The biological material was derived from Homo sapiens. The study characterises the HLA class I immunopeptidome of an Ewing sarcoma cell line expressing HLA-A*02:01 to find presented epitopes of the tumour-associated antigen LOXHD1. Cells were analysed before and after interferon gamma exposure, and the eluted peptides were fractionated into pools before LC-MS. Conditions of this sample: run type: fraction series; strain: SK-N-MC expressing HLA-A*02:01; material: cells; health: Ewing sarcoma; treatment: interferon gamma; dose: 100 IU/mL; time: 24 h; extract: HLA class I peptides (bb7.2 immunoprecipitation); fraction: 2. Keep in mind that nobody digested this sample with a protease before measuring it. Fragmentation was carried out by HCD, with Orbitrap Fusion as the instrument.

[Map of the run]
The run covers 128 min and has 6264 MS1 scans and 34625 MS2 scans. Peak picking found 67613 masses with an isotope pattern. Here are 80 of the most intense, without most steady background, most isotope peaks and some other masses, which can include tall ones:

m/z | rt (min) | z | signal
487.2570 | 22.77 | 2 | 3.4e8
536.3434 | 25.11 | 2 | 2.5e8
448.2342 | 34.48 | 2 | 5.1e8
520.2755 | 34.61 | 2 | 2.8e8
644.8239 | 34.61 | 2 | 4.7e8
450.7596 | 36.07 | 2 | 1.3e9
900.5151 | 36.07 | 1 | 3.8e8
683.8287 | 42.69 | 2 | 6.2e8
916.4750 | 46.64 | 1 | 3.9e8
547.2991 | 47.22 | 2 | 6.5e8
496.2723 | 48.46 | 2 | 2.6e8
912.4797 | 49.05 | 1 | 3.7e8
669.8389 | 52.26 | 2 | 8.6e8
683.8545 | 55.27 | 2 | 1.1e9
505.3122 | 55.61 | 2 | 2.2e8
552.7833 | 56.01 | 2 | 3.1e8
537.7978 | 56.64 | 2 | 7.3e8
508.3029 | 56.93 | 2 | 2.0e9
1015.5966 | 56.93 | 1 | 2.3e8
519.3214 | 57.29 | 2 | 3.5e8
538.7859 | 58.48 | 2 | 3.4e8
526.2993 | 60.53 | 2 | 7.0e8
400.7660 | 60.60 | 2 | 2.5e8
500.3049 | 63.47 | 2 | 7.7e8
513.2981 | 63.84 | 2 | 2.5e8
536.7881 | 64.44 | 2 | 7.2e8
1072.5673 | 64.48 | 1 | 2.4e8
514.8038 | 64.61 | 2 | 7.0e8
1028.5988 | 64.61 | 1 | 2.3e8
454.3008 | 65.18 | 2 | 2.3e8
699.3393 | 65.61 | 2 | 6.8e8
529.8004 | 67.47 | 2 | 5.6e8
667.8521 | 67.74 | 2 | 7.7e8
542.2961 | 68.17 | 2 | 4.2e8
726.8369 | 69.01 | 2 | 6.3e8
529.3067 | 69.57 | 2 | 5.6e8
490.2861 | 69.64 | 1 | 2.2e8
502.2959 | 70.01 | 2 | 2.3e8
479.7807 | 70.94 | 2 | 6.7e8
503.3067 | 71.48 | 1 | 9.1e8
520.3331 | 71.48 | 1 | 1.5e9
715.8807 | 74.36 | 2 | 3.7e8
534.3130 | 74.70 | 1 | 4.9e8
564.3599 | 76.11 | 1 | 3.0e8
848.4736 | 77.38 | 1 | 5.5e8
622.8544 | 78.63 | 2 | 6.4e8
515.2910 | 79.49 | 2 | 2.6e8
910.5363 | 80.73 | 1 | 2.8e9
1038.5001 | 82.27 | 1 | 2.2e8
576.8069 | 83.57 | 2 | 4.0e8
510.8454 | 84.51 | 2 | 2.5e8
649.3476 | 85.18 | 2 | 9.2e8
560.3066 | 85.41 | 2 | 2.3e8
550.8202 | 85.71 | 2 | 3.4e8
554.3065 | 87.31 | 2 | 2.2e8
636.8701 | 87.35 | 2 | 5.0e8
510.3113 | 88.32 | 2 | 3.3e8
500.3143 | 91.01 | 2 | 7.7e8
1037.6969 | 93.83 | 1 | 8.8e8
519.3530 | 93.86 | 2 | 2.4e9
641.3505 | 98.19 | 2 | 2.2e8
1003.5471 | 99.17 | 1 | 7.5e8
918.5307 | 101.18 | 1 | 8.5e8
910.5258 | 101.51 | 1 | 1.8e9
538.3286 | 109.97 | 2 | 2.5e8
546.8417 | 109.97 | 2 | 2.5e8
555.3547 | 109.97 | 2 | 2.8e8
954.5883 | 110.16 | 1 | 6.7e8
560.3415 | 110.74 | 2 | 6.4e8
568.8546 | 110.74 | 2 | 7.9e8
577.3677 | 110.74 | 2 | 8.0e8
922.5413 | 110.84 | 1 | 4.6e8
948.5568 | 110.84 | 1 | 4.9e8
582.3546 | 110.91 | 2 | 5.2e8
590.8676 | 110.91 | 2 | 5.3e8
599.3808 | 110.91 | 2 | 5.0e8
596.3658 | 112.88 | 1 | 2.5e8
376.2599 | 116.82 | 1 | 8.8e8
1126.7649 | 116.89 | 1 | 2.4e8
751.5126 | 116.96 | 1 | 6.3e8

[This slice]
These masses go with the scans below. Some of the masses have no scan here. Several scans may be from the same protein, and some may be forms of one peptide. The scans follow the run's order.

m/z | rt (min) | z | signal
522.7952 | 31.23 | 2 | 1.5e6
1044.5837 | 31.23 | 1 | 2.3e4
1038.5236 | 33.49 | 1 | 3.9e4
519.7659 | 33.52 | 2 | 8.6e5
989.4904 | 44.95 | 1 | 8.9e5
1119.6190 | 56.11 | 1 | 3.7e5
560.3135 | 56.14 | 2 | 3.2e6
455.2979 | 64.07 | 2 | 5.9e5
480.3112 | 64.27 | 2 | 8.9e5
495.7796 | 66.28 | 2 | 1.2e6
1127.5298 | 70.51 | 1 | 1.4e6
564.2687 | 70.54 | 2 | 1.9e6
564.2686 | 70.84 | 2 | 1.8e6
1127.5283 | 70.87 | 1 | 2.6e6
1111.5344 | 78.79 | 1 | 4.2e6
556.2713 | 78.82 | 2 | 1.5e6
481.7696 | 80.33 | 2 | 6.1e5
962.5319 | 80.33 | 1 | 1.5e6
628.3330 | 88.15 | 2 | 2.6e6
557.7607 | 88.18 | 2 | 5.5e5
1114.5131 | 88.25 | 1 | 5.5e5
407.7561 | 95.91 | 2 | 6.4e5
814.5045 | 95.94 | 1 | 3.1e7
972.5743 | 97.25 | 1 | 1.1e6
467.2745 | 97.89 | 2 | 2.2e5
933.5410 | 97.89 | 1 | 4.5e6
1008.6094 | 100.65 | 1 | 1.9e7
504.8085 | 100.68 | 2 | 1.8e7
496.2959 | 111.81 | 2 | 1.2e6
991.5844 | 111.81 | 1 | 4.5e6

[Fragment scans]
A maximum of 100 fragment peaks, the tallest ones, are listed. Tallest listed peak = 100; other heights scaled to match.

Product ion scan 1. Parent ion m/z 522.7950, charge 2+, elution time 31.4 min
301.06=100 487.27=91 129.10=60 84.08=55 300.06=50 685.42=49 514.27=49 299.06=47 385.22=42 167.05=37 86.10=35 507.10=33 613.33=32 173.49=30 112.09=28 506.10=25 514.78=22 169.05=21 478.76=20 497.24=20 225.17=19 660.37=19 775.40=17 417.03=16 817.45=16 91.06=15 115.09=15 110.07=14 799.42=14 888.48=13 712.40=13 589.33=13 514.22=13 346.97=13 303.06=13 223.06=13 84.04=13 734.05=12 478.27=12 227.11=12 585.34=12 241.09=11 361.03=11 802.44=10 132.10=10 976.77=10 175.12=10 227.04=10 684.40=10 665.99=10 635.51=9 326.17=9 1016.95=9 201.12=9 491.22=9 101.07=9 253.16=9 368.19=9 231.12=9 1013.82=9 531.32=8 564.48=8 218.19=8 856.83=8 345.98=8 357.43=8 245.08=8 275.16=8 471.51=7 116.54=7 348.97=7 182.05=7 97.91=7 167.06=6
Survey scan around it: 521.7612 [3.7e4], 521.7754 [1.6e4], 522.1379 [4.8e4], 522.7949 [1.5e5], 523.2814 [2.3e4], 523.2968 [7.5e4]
Proposed peptide: RIDEVVSRA
Confidence in the match: confident
Not ruled out: none found
Source protein: RNA demethylase ALKBH5 (ALKBH5, Q6P6C2)
Peak identities: 84.04 (imm(E-H2O)), 86.10 (imm(L/I)), 112.09 (imm(R-NH3)), 253.16 (b2-NH3+), 368.19 (b3-NH3+), 385.22 (b3+), 478.27 (b8++), 497.24 (b4-NH3+), 514.27 (b4+), 531.32 (y5+), 585.34 (a5+), 613.33 (b5+), 660.37 (y6+), 684.40 (a6+), 712.40 (b6+), 775.40 (y7+), 799.42 (b7+), 888.48 (y8+)

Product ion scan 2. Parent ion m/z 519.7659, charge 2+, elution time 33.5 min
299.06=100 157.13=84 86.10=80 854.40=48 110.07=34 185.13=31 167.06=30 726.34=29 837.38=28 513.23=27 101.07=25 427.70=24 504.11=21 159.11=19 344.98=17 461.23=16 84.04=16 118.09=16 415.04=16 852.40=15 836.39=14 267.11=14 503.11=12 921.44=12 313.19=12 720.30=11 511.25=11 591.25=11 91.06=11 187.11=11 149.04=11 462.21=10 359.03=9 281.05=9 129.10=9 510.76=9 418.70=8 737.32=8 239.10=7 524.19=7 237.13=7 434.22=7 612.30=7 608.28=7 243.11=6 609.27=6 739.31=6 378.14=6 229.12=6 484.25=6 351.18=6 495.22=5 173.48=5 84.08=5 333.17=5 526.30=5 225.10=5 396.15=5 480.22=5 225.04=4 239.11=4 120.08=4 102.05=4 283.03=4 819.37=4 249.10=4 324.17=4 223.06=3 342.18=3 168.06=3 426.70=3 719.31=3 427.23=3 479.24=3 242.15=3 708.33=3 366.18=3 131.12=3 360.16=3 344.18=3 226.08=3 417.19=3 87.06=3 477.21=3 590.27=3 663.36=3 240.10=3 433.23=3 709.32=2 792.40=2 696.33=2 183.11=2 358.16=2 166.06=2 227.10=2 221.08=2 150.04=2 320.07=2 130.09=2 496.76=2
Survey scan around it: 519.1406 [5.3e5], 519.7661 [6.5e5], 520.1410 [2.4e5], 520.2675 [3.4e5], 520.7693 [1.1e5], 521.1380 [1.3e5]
Proposed peptide: ALQNVHEEV
Confidence in the match: confident
Not ruled out: none found
Source protein: Arsenite methyltransferase (AS3MT, Q9HBK9)
Peak identities: 84.04 (imm(E-H2O)), 86.10 (imm(L/I)), 87.06 (imm(N)), 101.07 (imm(Q)), 102.05 (imm(E)), 110.07 (imm(H)), 118.09 (y1+), 157.13 (a2+), 185.13 (b2+), 229.12 (y2-H2O+), 237.13 (VH internal), 239.11 (HE-CO internal), 242.15 (LQ internal), 243.11 (QN internal), 249.10 (HE-H2O internal), 267.11 (HE internal), 313.19 (b3+), 342.18 (QNV internal), 351.18 (NVH internal), 358.16 (y3-H2O+), 366.18 (VHE internal), 378.14 (HEE-H2O internal), 396.15 (HEE internal), 418.70 (y7-H2O++), 427.23 (b4+), 427.70 (y7++), 461.23 (b8++), 479.24 (QNVH internal), 480.22 (NVHE internal), 484.25 (y8++), 495.22 (y4-H2O+), 510.76 (precursor-H2O++), 511.25 (precursor-NH3++), 513.23 (y4+), 526.30 (b5+), 612.30 (y5+), 663.36 (b6+), 708.33 (y6-H2O+), 709.32 (y6-NH3+), 726.34 (y6+), 792.40 (b7+), 836.39 (y7-H2O+), 837.38 (y7-NH3+), 854.40 (y7+), 921.44 (b8+)

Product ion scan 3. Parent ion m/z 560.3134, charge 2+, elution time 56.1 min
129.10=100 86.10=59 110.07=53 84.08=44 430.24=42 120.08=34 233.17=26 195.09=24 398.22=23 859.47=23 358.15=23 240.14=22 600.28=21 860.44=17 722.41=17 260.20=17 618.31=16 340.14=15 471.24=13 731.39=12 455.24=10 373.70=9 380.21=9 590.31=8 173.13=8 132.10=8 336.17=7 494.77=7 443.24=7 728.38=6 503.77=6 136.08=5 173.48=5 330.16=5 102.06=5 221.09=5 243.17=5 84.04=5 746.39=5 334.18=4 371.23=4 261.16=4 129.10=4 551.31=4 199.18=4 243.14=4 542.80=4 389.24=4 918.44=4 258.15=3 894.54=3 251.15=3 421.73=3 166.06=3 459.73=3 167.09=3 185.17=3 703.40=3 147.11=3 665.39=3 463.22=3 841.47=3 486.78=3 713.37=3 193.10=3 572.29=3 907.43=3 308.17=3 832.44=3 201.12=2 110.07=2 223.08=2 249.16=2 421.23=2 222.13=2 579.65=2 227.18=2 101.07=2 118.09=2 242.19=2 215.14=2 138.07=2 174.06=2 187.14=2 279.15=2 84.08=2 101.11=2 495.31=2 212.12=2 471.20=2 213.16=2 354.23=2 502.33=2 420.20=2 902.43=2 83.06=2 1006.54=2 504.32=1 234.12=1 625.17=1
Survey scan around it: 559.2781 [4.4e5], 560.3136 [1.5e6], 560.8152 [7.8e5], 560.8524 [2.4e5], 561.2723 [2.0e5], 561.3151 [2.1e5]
Proposed peptide: FIHGYIEKL
Confidence in the match: confident
Not ruled out: none found
Source protein: Arsenite methyltransferase (AS3MT, Q9HBK9)
Peak identities: 84.04 (imm(E-H2O)), 84.08 (imm(K-NH3)), 86.10 (imm(L/I)), 101.11 (imm(K)), 102.06 (imm(E)), 110.07 (imm(H)), 120.08 (imm(F)), 132.10 (y1+), 136.08 (imm(Y)), 167.09 (HG-CO internal), 193.10 (GY-CO internal), 195.09 (HG internal), 215.14 (IE-CO internal), 221.09 (GY internal), 233.17 (a2+), 240.14 (EK-H2O internal), 242.19 (y2-H2O+), 243.14 (IE internal), 243.17 (y2-NH3+), 251.15 (IH internal), 258.15 (EK internal), 260.20 (y2+), 261.16 (b2+), 308.17 (IHG internal), 334.18 (GYI internal), 358.15 (HGY internal), 371.23 (y3-H2O+), 380.21 (b3-H2O+), 389.24 (y3+), 398.22 (b3+), 421.23 (y7-H2O++), 421.73 (y7-NH3++), 430.24 (y7++), 455.24 (b4+), 463.22 (GYIE internal), 471.24 (IHGY internal), 486.78 (y8++), 494.77 (b8++), 502.33 (y4+), 551.31 (precursor-H2O++), 590.31 (a5+), 618.31 (b5+), 665.39 (y5+), 703.40 (a6+), 722.41 (y6+), 731.39 (b6+), 832.44 (a7+), 841.47 (y7-H2O+), 859.47 (y7+), 860.44 (b7+)

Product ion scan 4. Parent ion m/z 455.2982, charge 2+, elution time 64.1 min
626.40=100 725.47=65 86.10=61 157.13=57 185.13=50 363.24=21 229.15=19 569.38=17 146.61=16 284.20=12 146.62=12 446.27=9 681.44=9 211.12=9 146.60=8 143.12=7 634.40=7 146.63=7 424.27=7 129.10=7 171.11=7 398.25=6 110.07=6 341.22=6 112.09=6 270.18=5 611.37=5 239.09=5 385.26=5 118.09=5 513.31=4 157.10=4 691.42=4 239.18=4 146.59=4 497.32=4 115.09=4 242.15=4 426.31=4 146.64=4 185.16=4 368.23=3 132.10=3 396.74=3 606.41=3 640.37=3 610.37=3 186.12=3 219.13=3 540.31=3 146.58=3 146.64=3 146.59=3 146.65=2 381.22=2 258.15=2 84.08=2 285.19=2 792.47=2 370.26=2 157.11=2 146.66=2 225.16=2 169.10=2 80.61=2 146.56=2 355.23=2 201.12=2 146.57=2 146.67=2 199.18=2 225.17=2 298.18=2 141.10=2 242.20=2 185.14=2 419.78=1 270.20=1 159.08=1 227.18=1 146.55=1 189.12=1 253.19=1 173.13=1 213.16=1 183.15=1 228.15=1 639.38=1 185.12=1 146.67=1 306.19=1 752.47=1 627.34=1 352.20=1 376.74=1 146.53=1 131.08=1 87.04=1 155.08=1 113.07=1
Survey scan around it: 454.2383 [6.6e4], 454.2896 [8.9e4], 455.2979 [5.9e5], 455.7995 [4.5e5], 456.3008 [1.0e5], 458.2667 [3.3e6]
Proposed peptide: ALVGLARPL
Confidence in the match: confident
Not ruled out: none found
Source protein: Keratinocyte-associated transmembrane protein 2 (KCT2, Q8NC54) (or a close relative)
Peak identities: 86.10 (imm(L/I)), 112.09 (imm(R-NH3)), 129.10 (VG-CO internal), 132.10 (y1+), 143.12 (GL-CO internal), 157.10 (VG internal), 157.13 (a2+), 171.11 (GL internal), 185.13 (b2+), 185.16 (LV-CO internal), 213.16 (LV internal), 228.15 (AR internal), 229.15 (y2+), 242.15 (GLA internal), 270.18 (LVG internal), 284.20 (b3+), 285.19 (y5++), 341.22 (b4+), 363.24 (y7++), 368.23 (y3-NH3+), 385.26 (y3+), 398.25 (GLAR internal), 419.78 (y8++), 569.38 (y5+), 626.40 (y6+), 681.44 (b7+), 725.47 (y7+)

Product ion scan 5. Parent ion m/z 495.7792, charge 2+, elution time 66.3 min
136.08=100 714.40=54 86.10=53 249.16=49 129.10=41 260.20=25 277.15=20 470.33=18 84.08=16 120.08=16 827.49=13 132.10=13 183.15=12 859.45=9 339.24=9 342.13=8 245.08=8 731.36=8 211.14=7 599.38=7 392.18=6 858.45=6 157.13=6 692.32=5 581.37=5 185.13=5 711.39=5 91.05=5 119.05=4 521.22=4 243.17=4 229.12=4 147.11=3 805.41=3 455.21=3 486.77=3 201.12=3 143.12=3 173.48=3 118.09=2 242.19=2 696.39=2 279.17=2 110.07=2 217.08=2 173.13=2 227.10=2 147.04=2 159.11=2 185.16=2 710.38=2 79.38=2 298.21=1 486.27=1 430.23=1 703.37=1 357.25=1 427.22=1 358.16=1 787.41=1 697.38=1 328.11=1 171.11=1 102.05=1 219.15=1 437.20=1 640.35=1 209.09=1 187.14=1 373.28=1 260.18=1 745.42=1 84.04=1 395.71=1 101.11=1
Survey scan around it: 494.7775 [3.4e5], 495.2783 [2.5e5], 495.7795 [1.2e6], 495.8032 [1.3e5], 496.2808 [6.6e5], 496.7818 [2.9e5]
Proposed peptide: YLDEPIKI
Confidence in the match: confident
Not ruled out: none found
Source protein: Sarcolemmal membrane-associated protein (SLMAP, Q14BN4)
Peak identities: 84.04 (imm(E-H2O)), 84.08 (imm(K-NH3)), 86.10 (imm(L/I)), 101.11 (imm(K)), 102.05 (imm(E)), 132.10 (y1+), 136.08 (imm(Y)), 183.15 (PI-CO internal), 201.12 (LD-CO internal), 209.09 (EP-H2O internal), 211.14 (PI internal), 217.08 (DE-CO internal), 227.10 (EP internal), 229.12 (LD internal), 242.19 (y2-H2O+), 243.17 (y2-NH3+), 245.08 (DE internal), 249.16 (a2+), 260.20 (y2+), 277.15 (b2+), 339.24 (PIK internal), 342.13 (DEP internal), 358.16 (LDE internal), 373.28 (y3+), 392.18 (b3+), 430.23 (b7++), 455.21 (LDEP internal), 470.33 (y4+), 486.77 (precursor-H2O++), 521.22 (b4+), 581.37 (y5-H2O+), 599.38 (y5+), 696.39 (y6-H2O+), 697.38 (y6-NH3+), 703.37 (a6+), 714.40 (y6+), 731.36 (b6+), 827.49 (y7+), 859.45 (b7+)

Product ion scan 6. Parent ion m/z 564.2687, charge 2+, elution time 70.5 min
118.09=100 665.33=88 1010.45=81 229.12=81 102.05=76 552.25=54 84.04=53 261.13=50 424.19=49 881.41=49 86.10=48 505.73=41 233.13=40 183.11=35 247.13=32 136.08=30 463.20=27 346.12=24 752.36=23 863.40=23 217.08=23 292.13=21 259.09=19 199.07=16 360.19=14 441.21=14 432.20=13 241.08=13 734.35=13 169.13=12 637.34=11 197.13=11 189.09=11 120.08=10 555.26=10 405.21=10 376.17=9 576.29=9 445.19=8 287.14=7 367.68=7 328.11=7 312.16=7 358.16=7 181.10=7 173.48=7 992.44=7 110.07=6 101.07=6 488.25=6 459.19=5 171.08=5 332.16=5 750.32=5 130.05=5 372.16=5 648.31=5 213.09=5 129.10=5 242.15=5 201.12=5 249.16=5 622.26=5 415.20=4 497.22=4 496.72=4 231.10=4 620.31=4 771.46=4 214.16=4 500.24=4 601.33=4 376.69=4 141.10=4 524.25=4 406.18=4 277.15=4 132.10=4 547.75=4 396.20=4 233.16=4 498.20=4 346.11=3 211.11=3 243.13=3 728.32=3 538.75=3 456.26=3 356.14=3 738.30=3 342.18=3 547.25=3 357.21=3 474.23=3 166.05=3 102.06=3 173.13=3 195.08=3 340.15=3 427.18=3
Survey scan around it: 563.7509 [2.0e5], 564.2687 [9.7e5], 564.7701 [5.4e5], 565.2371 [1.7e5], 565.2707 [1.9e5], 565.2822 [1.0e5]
Proposed peptide: M[+15.9949]LYQISEEV
Confidence in the match: confident
Not ruled out: none found
Source protein: Caspase-8 (CASP8, Q14790)
Peak identities: 84.04 (imm(E-H2O)), 86.10 (imm(L/I)), 101.07 (imm(Q)), 102.05 (imm(E)), 118.09 (y1+), 136.08 (imm(Y)), 173.13 (IS-CO internal), 183.11 (IS-H2O internal), 189.09 (SE-CO internal), 197.13 (b2-CH4SO+), 199.07 (SE-H2O internal), 201.12 (IS internal), 214.16 (QI-CO internal), 217.08 (SE internal), 229.12 (y2-H2O+), 231.10 (EE-CO internal), 233.13 (a2+), 241.08 (EE-H2O internal), 242.15 (QI internal), 247.13 (y2+), 249.16 (LY-CO internal), 259.09 (EE internal), 261.13 (b2+), 277.15 (LY internal), 292.13 (YQ internal), 328.11 (SEE-H2O internal), 346.12 (SEE internal), 358.16 (y3-H2O+), 360.19 (b3-CH4SO+), 376.17 (y3+), 396.20 (a3+), 405.21 (LYQ internal), 406.18 (b3-H2O+), 424.19 (b3+), 445.19 (y4-H2O+), 463.20 (y4+), 488.25 (b4-CH4SO+), 524.25 (a4+), 552.25 (b4+), 555.26 (precursor-H2O++), 576.29 (y5+), 601.33 (b5-CH4SO+), 637.34 (a5+), 648.31 (b5-NH3+), 665.33 (b5+), 734.35 (b6-H2O+), 752.36 (b6+), 863.40 (b7-H2O+), 881.41 (b7+), 992.44 (b8-H2O+), 1010.45 (b8+)

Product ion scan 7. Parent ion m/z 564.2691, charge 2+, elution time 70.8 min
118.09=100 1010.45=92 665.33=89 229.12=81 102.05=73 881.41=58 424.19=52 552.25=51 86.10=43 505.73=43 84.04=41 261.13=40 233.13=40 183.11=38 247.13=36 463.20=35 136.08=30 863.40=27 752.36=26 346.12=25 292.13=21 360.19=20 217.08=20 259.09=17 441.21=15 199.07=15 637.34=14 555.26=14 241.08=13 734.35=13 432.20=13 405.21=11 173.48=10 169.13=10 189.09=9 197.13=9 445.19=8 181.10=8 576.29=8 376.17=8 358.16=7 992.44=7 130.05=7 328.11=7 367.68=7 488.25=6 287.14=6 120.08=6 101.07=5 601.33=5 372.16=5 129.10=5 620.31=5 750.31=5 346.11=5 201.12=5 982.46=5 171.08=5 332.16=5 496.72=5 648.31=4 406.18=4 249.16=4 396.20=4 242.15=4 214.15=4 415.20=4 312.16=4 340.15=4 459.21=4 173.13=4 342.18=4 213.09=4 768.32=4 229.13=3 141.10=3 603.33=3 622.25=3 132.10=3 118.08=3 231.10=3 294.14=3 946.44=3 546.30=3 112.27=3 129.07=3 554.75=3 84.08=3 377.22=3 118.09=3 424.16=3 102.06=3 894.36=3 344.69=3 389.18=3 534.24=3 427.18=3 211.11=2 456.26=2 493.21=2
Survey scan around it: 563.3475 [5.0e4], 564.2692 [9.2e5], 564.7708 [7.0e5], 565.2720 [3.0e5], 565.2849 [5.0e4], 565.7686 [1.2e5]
Same precursor as scan 6 and at about the same time. The peaks in common include scan 6's b6+, b7+, b8+, y1+, y2+, y3+, y4+ and y5+.
Proposed peptide: M[+15.9949]LYQISEEV
Confidence in the match: confident
Not ruled out: none found
Source protein: Caspase-8 (CASP8, Q14790)
Peak identities: 84.04 (imm(E-H2O)), 86.10 (imm(L/I)), 101.07 (imm(Q)), 102.05 (imm(E)), 118.09 (y1+), 136.08 (imm(Y)), 173.13 (IS-CO internal), 183.11 (IS-H2O internal), 189.09 (SE-CO internal), 197.13 (b2-CH4SO+), 199.07 (SE-H2O internal), 201.12 (IS internal), 214.15 (QI-CO internal), 217.08 (SE internal), 229.12 (y2-H2O+), 231.10 (EE-CO internal), 233.13 (a2+), 241.08 (EE-H2O internal), 242.15 (QI internal), 247.13 (y2+), 259.09 (EE internal), 261.13 (b2+), 292.13 (YQ internal), 328.11 (SEE-H2O internal), 346.12 (SEE internal), 358.16 (y3-H2O+), 360.19 (b3-CH4SO+), 376.17 (y3+), 396.20 (a3+), 405.21 (LYQ internal), 406.18 (b3-H2O+), 424.19 (b3+), 445.19 (y4-H2O+), 459.21 (ISEE internal), 463.20 (y4+), 488.25 (b4-CH4SO+), 534.24 (b4-H2O+), 552.25 (b4+), 555.26 (precursor-H2O++), 576.29 (y5+), 601.33 (b5-CH4SO+), 637.34 (a5+), 648.31 (b5-NH3+), 665.33 (b5+), 734.35 (b6-H2O+), 752.36 (b6+), 863.40 (b7-H2O+), 881.41 (b7+), 982.46 (a8+), 992.44 (b8-H2O+), 1010.45 (b8+)

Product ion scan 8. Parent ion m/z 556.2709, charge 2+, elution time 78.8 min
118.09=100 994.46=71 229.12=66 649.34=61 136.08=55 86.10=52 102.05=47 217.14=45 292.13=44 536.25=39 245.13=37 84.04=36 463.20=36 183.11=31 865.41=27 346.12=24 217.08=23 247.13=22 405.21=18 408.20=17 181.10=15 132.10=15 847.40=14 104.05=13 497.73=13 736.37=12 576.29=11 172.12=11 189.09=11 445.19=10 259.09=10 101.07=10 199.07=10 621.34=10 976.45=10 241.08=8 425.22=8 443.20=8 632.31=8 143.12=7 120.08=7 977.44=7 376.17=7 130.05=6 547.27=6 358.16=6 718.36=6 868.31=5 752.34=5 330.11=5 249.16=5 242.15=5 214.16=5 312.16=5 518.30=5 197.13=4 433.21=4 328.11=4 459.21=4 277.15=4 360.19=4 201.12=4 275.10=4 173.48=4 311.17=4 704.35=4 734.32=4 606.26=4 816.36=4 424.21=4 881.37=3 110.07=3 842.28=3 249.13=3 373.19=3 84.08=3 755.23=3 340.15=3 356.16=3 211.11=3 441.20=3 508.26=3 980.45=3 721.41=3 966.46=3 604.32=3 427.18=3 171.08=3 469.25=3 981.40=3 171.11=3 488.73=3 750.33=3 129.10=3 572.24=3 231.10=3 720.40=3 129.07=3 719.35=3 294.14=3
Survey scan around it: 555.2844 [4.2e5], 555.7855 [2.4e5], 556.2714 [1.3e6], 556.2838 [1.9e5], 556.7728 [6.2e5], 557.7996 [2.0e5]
Compared with scan 6, the neutral mass is about 16.00 Da lighter. Shared peaks include that scan's y1+, y2+, y3+, y4+ and y5+. Moved by the same mass: that scan's b2+ to 245.13, b3+ to 408.20, b4+ to 536.25, b5+ to 649.34, b6+ to 736.37.
Proposed peptide: MLYQISEEV
Confidence in the match: confident
Not ruled out: none found
Source protein: Caspase-8 (CASP8, Q14790)
Peak identities: 84.04 (imm(E-H2O)), 86.10 (imm(L/I)), 101.07 (imm(Q)), 102.05 (imm(E)), 104.05 (imm(M)), 118.09 (y1+), 136.08 (imm(Y)), 183.11 (IS-H2O internal), 189.09 (SE-CO internal), 199.07 (SE-H2O internal), 201.12 (IS internal), 214.16 (QI-CO internal), 217.08 (SE internal), 217.14 (a2+), 229.12 (y2-H2O+), 231.10 (EE-CO internal), 241.08 (EE-H2O internal), 242.15 (QI internal), 245.13 (b2+), 247.13 (y2+), 249.16 (LY-CO internal), 259.09 (EE internal), 277.15 (LY internal), 292.13 (YQ internal), 328.11 (SEE-H2O internal), 346.12 (SEE internal), 358.16 (y3-H2O+), 376.17 (y3+), 405.21 (LYQ internal), 408.20 (b3+), 445.19 (y4-H2O+), 459.21 (ISEE internal), 463.20 (y4+), 508.26 (a4+), 518.30 (LYQI internal), 536.25 (b4+), 547.27 (precursor-H2O++), 576.29 (y5+), 621.34 (a5+), 632.31 (b5-NH3+), 649.34 (b5+), 704.35 (y6+), 718.36 (b6-H2O+), 736.37 (b6+), 847.40 (b7-H2O+), 865.41 (b7+), 966.46 (a8+), 976.45 (b8-H2O+), 977.44 (b8-NH3+), 994.46 (b8+)

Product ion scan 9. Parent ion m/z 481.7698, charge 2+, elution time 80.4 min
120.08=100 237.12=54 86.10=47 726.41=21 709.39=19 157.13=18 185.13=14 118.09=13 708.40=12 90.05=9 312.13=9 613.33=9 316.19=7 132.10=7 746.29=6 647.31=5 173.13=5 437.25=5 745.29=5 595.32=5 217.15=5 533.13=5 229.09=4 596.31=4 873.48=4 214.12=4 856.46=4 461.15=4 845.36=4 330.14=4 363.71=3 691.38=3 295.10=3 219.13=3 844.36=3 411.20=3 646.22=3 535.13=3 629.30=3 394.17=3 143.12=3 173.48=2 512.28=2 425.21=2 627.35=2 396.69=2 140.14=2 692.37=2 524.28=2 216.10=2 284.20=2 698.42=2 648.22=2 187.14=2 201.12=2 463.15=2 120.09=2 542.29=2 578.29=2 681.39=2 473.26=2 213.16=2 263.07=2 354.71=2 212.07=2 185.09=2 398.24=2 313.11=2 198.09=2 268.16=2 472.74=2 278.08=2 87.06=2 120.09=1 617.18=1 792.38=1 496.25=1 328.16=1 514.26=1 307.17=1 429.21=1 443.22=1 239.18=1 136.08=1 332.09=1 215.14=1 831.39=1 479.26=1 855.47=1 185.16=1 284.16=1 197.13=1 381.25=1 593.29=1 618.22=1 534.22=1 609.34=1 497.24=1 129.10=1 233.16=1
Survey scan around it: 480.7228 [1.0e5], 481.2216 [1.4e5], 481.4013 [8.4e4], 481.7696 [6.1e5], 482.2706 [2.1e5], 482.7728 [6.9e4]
Proposed peptide: ALVNNTIFA
Confidence in the match: confident
Not ruled out: none found
Source protein: Endoribonuclease Dicer (DICER1, Q9UPY3)
Peak identities: 86.10 (imm(L/I)), 87.06 (imm(N)), 90.05 (y1+), 120.08 (imm(F)), 157.13 (a2+), 185.13 (b2+), 185.16 (LV-CO internal), 187.14 (TI-CO internal), 197.13 (TI-H2O internal), 198.09 (NT-H2O internal), 213.16 (LV internal), 214.12 (VN internal), 215.14 (TI internal), 216.10 (NT internal), 229.09 (NN internal), 237.12 (y2+), 284.20 (b3+), 312.13 (NNT-H2O internal), 328.16 (VNN internal), 330.14 (NNT internal), 398.24 (b4+), 429.21 (VNNT internal), 443.22 (NNTI internal), 473.26 (precursor-NH3++), 512.28 (b5+), 595.32 (b6-H2O+), 596.31 (b6-NH3+), 613.33 (b6+), 698.42 (a7+), 708.40 (b7-H2O+), 709.39 (b7-NH3+), 726.41 (b7+), 855.47 (b8-H2O+), 856.46 (b8-NH3+), 873.48 (b8+)
Likely also present: ALDM[+15.9949]SLPSL/2 at m/z 481.75, with 132.10 (y1+), 219.13 (y2+), 316.19 (y3+), 534.22 (b5+), 647.31 (b6+), 831.39 (b8+)

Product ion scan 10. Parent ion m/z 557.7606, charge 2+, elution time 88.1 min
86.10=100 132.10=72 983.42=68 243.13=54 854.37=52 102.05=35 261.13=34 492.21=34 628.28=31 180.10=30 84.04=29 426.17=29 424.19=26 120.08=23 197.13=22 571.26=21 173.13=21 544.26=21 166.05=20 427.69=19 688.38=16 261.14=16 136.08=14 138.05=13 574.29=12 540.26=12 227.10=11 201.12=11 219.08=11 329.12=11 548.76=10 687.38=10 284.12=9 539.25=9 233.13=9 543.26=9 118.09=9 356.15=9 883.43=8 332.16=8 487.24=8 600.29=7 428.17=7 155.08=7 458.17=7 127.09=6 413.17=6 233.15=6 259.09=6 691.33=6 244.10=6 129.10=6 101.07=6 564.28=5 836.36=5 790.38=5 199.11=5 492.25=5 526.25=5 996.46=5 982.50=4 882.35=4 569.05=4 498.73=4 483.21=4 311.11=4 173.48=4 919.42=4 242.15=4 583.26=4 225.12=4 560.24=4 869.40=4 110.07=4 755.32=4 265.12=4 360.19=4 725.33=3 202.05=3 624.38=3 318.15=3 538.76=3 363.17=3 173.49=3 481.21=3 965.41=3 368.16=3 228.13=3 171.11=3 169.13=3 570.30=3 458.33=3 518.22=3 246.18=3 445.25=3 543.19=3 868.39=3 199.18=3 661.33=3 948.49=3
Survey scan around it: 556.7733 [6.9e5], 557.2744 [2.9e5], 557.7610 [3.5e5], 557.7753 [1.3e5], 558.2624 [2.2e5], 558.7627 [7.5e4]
Proposed peptide: LM[+15.9949]YFGPEEL
Confidence in the match: confident
Not ruled out: none found
Source protein: Frizzled-1 (FZD1, Q9UP38)
Peak identities: 84.04 (imm(E-H2O)), 86.10 (imm(L/I)), 102.05 (imm(E)), 120.08 (imm(F)), 127.09 (GP-CO internal), 132.10 (y1+), 136.08 (imm(Y)), 155.08 (GP internal), 197.13 (b2-CH4SO+), 199.11 (PE-CO internal), 227.10 (PE internal), 233.13 (a2+), 243.13 (y2-H2O+), 259.09 (EE internal), 261.13 (b2+), 261.14 (y2+), 284.12 (GPE internal), 311.11 (M[+15.9949]Y internal), 356.15 (PEE internal), 360.19 (b3-CH4SO+), 368.16 (YFG internal), 413.17 (GPEE internal), 424.19 (b3+), 458.17 (M[+15.9949]YF internal), 487.24 (y4+), 526.25 (y5-H2O+), 543.26 (a4+), 544.26 (y5+), 548.76 (precursor-H2O++), 564.28 (b5-CH4SO+), 571.26 (b4+), 600.29 (a5+), 628.28 (b5+), 661.33 (b6-CH4SO+), 691.33 (y6+), 725.33 (b6+), 790.38 (b7-CH4SO+), 836.36 (b7-H2O+), 854.37 (b7+), 919.42 (b8-CH4SO+), 965.41 (b8-H2O+), 983.42 (b8+)

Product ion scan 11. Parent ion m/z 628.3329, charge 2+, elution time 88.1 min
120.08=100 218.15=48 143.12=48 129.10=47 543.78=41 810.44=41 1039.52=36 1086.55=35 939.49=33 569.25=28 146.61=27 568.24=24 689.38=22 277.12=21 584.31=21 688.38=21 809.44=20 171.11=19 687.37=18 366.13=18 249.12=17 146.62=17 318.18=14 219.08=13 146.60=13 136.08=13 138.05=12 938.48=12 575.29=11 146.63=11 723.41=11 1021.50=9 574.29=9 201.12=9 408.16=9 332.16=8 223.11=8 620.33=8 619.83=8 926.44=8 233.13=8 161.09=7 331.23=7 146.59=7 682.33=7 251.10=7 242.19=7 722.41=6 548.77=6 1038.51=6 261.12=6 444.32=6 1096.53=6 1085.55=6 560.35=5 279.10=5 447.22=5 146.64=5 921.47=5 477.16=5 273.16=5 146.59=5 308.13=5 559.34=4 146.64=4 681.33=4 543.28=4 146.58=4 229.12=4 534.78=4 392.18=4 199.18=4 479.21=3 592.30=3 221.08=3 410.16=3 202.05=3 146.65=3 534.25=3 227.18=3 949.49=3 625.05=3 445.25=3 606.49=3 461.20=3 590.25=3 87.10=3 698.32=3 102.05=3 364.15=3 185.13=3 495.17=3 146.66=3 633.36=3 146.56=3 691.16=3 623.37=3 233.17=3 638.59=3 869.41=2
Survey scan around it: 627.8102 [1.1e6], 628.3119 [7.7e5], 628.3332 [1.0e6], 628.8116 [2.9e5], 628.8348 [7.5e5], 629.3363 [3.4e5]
Proposed peptide: GLFESYDLLKA
Confidence in the match: confident
Not ruled out: none found
Source protein: Proton-coupled zinc antiporter SLC30A5 (SLC30A5, Q8TAD4)
Peak identities: 102.05 (imm(E)), 120.08 (imm(F)), 136.08 (imm(Y)), 143.12 (a2+), 171.11 (b2+), 201.12 (y2-NH3+), 218.15 (y2+), 318.18 (b3+), 331.23 (y3+), 364.15 (FES internal), 366.13 (SYD internal), 392.18 (YDL internal), 444.32 (y4+), 447.22 (b4+), 479.21 (SYDL internal), 495.17 (ESYD internal), 534.25 (b5+), 543.28 (y9++), 559.34 (y5+), 575.29 (b10-NH3++), 722.41 (y6+), 809.44 (y7+), 938.48 (y8+), 1038.51 (b9+), 1085.55 (y9+)

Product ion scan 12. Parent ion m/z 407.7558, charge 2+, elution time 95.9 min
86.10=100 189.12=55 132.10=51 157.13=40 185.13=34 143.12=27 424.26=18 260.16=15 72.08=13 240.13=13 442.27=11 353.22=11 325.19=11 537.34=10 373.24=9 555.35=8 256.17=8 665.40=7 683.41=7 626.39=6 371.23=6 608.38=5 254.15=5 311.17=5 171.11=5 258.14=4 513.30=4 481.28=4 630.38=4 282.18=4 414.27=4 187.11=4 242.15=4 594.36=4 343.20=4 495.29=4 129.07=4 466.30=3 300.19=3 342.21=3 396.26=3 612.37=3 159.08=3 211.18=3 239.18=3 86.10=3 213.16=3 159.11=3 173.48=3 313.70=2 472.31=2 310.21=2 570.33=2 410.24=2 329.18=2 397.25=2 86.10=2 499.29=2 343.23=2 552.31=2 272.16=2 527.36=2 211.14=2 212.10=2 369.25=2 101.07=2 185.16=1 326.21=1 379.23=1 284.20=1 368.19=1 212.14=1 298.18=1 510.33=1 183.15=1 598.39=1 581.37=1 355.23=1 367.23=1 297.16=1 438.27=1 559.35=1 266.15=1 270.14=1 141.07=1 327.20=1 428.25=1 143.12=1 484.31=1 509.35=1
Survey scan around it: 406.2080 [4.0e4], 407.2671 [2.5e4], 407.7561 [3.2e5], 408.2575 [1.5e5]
Proposed peptide: ALASVLAGL
Confidence in the match: confident
Not ruled out: none found
Source protein: High affinity cationic amino acid transporter 1 (SLC7A1, P30825)
Peak identities: 72.08 (imm(V)), 86.10 (imm(L/I)), 101.07 (AG-CO internal), 129.07 (AG internal), 132.10 (y1+), 141.07 (AS-H2O internal), 157.13 (a2+), 159.08 (AS internal), 159.11 (SV-CO internal), 171.11 (y2-H2O+), 185.13 (b2+), 185.16 (VL-CO internal), 187.11 (SV internal), 189.12 (y2+), 213.16 (VL internal), 240.13 (ASV-H2O internal), 242.15 (y3-H2O+), 254.15 (LAS-H2O internal), 256.17 (b3+), 258.14 (ASV internal), 260.16 (y3+), 272.16 (LAS internal), 282.18 (SVL-H2O internal), 284.20 (VLA internal), 300.19 (SVL internal), 325.19 (b4-H2O+), 343.20 (b4+), 355.23 (y4-H2O+), 371.23 (LASV internal), 373.24 (y4+), 414.27 (a5+), 424.26 (b5-H2O+), 442.27 (b5+), 472.31 (y5+), 527.36 (a6+), 537.34 (b6-H2O+), 555.35 (b6+), 559.35 (y6+), 598.39 (a7+), 608.38 (b7-H2O+), 612.37 (y7-H2O+), 626.39 (b7+), 630.38 (y7+), 665.40 (b8-H2O+), 683.41 (b8+)

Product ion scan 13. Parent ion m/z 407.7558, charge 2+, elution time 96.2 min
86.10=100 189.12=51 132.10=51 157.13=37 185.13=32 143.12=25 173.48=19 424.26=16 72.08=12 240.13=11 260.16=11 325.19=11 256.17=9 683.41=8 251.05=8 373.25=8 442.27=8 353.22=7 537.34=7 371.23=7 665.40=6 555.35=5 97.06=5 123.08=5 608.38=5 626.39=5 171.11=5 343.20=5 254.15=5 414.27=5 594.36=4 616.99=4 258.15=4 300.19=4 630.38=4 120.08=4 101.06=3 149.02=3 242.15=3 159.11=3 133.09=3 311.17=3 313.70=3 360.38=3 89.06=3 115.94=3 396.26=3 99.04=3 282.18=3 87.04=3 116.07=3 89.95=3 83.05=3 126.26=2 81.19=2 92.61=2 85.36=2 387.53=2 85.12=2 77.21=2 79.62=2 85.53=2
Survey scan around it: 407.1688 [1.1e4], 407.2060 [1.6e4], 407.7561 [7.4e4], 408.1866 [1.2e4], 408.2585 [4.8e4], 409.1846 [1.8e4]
Same precursor as scan 12 and at about the same time. Recurring here: that scan's b6+, b7+, b8+, y1+, y2+, y3+, y4+ and y7+.
Proposed peptide: ALASVLAGL
Confidence in the match: confident
Not ruled out: none found
Source protein: High affinity cationic amino acid transporter 1 (SLC7A1, P30825)
Peak identities: 72.08 (imm(V)), 86.10 (imm(L/I)), 132.10 (y1+), 157.13 (a2+), 171.11 (y2-H2O+), 185.13 (b2+), 189.12 (y2+), 240.13 (ASV-H2O internal), 242.15 (y3-H2O+), 256.17 (b3+), 258.15 (ASV internal), 260.16 (y3+), 282.18 (SVL-H2O internal), 300.19 (SVL internal), 325.19 (b4-H2O+), 343.20 (b4+), 371.23 (LASV internal), 373.25 (y4+), 414.27 (a5+), 424.26 (b5-H2O+), 442.27 (b5+), 537.34 (b6-H2O+), 555.35 (b6+), 608.38 (b7-H2O+), 626.39 (b7+), 630.38 (y7+), 665.40 (b8-H2O+), 683.41 (b8+)

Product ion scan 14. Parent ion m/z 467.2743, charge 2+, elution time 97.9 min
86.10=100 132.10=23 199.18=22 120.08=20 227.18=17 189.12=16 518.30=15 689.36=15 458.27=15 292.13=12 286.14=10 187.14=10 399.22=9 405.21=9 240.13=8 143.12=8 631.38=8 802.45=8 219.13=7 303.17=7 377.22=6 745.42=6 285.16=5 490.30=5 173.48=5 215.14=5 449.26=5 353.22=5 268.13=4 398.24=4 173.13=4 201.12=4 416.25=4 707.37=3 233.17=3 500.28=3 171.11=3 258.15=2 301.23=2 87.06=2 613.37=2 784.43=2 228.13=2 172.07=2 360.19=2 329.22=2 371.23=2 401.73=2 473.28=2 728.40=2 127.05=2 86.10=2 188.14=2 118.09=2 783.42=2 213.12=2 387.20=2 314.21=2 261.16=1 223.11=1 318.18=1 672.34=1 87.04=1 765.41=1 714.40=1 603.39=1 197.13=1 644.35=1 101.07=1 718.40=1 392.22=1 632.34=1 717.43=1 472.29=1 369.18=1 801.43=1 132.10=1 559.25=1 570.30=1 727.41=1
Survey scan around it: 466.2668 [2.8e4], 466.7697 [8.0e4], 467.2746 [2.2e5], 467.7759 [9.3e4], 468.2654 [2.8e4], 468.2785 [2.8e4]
Proposed peptide: ILSGFINGL
Confidence in the match: fairly confident
Not ruled out: none found
Source protein: Proton-coupled zinc antiporter SLC30A5 (SLC30A5, Q8TAD4)
Peak identities: 86.10 (imm(L/I)), 87.06 (imm(N)), 120.08 (imm(F)), 132.10 (y1+), 171.11 (y2-H2O+), 172.07 (NG internal), 173.13 (LS-CO internal), 189.12 (y2+), 199.18 (a2+), 201.12 (LS internal), 227.18 (b2+), 228.13 (IN internal), 233.17 (FI-CO internal), 240.13 (LSG-H2O internal), 258.15 (LSG internal), 261.16 (FI internal), 285.16 (y3-H2O+), 286.14 (y3-NH3+), 292.13 (SGF internal), 303.17 (y3+), 314.21 (b3+), 318.18 (GFI internal), 353.22 (b4-H2O+), 371.23 (b4+), 398.24 (y4-H2O+), 399.22 (y4-NH3+), 405.21 (LSGF internal), 416.25 (y4+), 458.27 (precursor-H2O++), 490.30 (a5+), 500.28 (b5-H2O+), 518.30 (b5+), 603.39 (a6+), 613.37 (b6-H2O+), 631.38 (b6+), 689.36 (y7-H2O+), 707.37 (y7+), 717.43 (a7+), 727.41 (b7-H2O+), 728.40 (b7-NH3+), 745.42 (b7+), 784.43 (b8-H2O+), 802.45 (b8+)

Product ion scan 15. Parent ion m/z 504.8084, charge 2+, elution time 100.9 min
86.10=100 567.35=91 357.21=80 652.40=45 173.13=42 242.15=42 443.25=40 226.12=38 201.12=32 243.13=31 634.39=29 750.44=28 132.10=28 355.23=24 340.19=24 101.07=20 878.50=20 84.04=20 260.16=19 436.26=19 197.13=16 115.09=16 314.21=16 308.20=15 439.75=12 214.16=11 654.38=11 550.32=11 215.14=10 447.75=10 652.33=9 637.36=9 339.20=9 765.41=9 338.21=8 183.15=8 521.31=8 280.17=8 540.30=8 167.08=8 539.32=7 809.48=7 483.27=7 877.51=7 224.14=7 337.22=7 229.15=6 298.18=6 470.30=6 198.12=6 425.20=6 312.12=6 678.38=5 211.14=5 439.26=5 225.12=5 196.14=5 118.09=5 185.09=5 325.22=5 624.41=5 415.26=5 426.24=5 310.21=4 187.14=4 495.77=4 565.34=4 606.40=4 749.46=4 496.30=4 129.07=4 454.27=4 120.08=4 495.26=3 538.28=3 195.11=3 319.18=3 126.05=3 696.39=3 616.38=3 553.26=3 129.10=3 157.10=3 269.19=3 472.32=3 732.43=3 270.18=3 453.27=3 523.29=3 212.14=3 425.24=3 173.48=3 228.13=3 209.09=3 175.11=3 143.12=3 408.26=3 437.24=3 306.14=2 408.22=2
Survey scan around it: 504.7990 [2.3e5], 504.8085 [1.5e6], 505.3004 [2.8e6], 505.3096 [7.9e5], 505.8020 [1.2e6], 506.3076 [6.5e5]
Proposed peptide: QLLPSIPQL
Confidence in the match: confident
Not ruled out: none found
Source protein: Aprataxin (APTX, Q7Z2E3)
Peak identities: 84.04 (imm(Q-NH3)), 86.10 (imm(L/I)), 101.07 (a1+), 132.10 (y1+), 157.10 (PS-CO internal), 167.08 (PS-H2O internal), 183.15 (LP-CO internal), 185.09 (PS internal), 198.12 (PQ-CO internal), 211.14 (LP internal), 214.16 (a2+), 224.14 (b2-H2O+), 225.12 (b2-NH3+), 226.12 (PQ internal), 242.15 (b2+), 243.13 (y2-NH3+), 260.16 (y2+), 280.17 (LPS-H2O internal), 298.18 (LPS internal), 337.22 (b3-H2O+), 338.21 (b3-NH3+), 339.20 (y3-H2O+), 340.19 (y3-NH3+), 355.23 (b3+), 357.21 (y3+), 426.24 (SIPQ internal), 453.27 (y4-NH3+), 470.30 (y4+), 496.30 (precursor-NH3++), 521.31 (b5-H2O+), 523.29 (PSIPQ internal), 539.32 (b5+), 540.30 (y5-NH3+), 624.41 (a6+), 634.39 (b6-H2O+), 637.36 (y6-NH3+), 652.40 (b6+), 654.38 (y6+), 732.43 (b7-NH3+), 749.46 (b7+), 750.44 (y7-NH3+), 877.51 (b8+)
Likely also present: SLLEPPLQL/2 at m/z 505.30, with 201.12 (b2+), 314.21 (b3+), 443.25 (b4+), 567.35 (y5+), 696.39 (y6+), 809.48 (y7+), 878.50 (b8+)

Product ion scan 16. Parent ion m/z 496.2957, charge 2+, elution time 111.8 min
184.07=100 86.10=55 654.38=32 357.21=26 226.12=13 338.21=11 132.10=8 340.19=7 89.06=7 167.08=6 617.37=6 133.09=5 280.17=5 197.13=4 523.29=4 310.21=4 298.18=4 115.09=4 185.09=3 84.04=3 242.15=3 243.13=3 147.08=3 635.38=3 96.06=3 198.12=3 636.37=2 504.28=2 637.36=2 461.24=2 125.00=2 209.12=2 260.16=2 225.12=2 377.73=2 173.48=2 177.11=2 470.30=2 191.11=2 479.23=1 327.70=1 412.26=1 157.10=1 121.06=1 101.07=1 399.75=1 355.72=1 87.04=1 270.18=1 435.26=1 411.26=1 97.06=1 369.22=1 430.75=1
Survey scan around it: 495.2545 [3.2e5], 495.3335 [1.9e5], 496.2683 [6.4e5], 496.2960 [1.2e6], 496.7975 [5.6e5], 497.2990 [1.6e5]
Compared with scan 15, the neutral mass is about 17.03 Da lighter. Shared peaks include that scan's y1+, y2+, y3+, y4+ and y6+. Moved by the same mass: scan 15's b2+ to 225.12, b3+ to 338.21, b6+ to 635.38.
Proposed peptide: [-17.0265]-QLLPSIPQL
Confidence in the match: confident
Not ruled out: none found
Source protein: Aprataxin (APTX, Q7Z2E3)
Peak identities: 84.04 (a1+), 86.10 (imm(L/I)), 101.07 (imm(Q)), 132.10 (y1+), 157.10 (PS-CO internal), 167.08 (PS-H2O internal), 185.09 (PS internal), 197.13 (a2+), 198.12 (PQ-CO internal), 225.12 (b2+), 226.12 (PQ internal), 242.15 (y2-H2O+), 243.13 (y2-NH3+), 260.16 (y2+), 280.17 (LPS-H2O internal), 298.18 (LPS internal), 310.21 (a3+), 338.21 (b3+), 340.19 (y3-NH3+), 357.21 (y3+), 411.26 (LLPS internal), 435.26 (b4+), 470.30 (y4+), 504.28 (b5-H2O+), 523.29 (PSIPQ internal), 617.37 (b6-H2O+), 635.38 (b6+), 636.37 (y6-H2O+), 637.36 (y6-NH3+), 654.38 (y6+)

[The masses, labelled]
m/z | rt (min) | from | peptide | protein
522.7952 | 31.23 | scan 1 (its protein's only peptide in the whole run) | RIDEVVSRA | ALKBH5 (rests on one peptide)
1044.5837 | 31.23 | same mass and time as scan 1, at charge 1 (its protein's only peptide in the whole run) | RIDEVVSRA | ALKBH5 (rests on one peptide)
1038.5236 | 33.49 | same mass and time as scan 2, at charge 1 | ALQNVHEEV | AS3MT
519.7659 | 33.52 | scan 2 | ALQNVHEEV | AS3MT
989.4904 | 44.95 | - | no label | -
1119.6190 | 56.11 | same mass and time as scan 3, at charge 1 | FIHGYIEKL | AS3MT
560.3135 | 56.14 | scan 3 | FIHGYIEKL | AS3MT
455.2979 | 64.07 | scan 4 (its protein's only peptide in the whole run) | ALVGLARPL | KCT2 (or a close relative) (rests on one peptide)
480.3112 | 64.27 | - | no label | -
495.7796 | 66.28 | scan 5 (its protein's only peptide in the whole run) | YLDEPIKI | SLMAP (rests on one peptide)
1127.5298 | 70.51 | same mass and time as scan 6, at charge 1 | M[+15.9949]LYQISEEV | CASP8
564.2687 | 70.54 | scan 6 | M[+15.9949]LYQISEEV | CASP8
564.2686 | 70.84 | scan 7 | M[+15.9949]LYQISEEV | CASP8
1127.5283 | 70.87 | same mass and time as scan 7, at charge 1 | M[+15.9949]LYQISEEV | CASP8
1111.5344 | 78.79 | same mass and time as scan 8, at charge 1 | MLYQISEEV | CASP8
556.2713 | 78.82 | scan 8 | MLYQISEEV | CASP8
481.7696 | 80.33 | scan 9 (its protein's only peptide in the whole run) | ALVNNTIFA | DICER1 (rests on one peptide)
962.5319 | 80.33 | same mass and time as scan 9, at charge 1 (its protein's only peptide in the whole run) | ALVNNTIFA | DICER1 (rests on one peptide)
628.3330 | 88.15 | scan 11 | GLFESYDLLKA | SLC30A5
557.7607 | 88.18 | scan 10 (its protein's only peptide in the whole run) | LM[+15.9949]YFGPEEL | FZD1 (rests on one peptide)
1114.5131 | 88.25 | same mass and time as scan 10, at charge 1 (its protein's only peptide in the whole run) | LM[+15.9949]YFGPEEL | FZD1 (rests on one peptide)
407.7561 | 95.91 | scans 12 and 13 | ALASVLAGL | SLC7A1
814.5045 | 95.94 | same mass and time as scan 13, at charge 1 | ALASVLAGL | SLC7A1
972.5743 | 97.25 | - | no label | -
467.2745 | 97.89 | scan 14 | ILSGFINGL | SLC30A5
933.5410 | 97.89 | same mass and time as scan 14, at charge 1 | ILSGFINGL | SLC30A5
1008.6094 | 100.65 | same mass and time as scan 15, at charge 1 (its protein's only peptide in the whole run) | QLLPSIPQL | APTX (rests on one peptide)
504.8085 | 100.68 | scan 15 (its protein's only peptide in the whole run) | QLLPSIPQL | APTX (rests on one peptide)
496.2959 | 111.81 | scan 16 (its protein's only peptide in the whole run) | [-17.0265]-QLLPSIPQL | APTX (rests on one peptide)
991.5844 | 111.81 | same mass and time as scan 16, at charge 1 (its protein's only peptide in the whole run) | [-17.0265]-QLLPSIPQL | APTX (rests on one peptide)

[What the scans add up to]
- Scans 2 and 3: 2 peptides of Arsenite methyltransferase (AS3MT, Q9HBK9). These scans cover residues 46-54 and 131-139 of its 375 residues.
- Scans 11 and 14: 2 peptides of Proton-coupled zinc antiporter SLC30A5 (SLC30A5, Q8TAD4). These scans cover residues 46-56 and 486-494 of its 765 residues.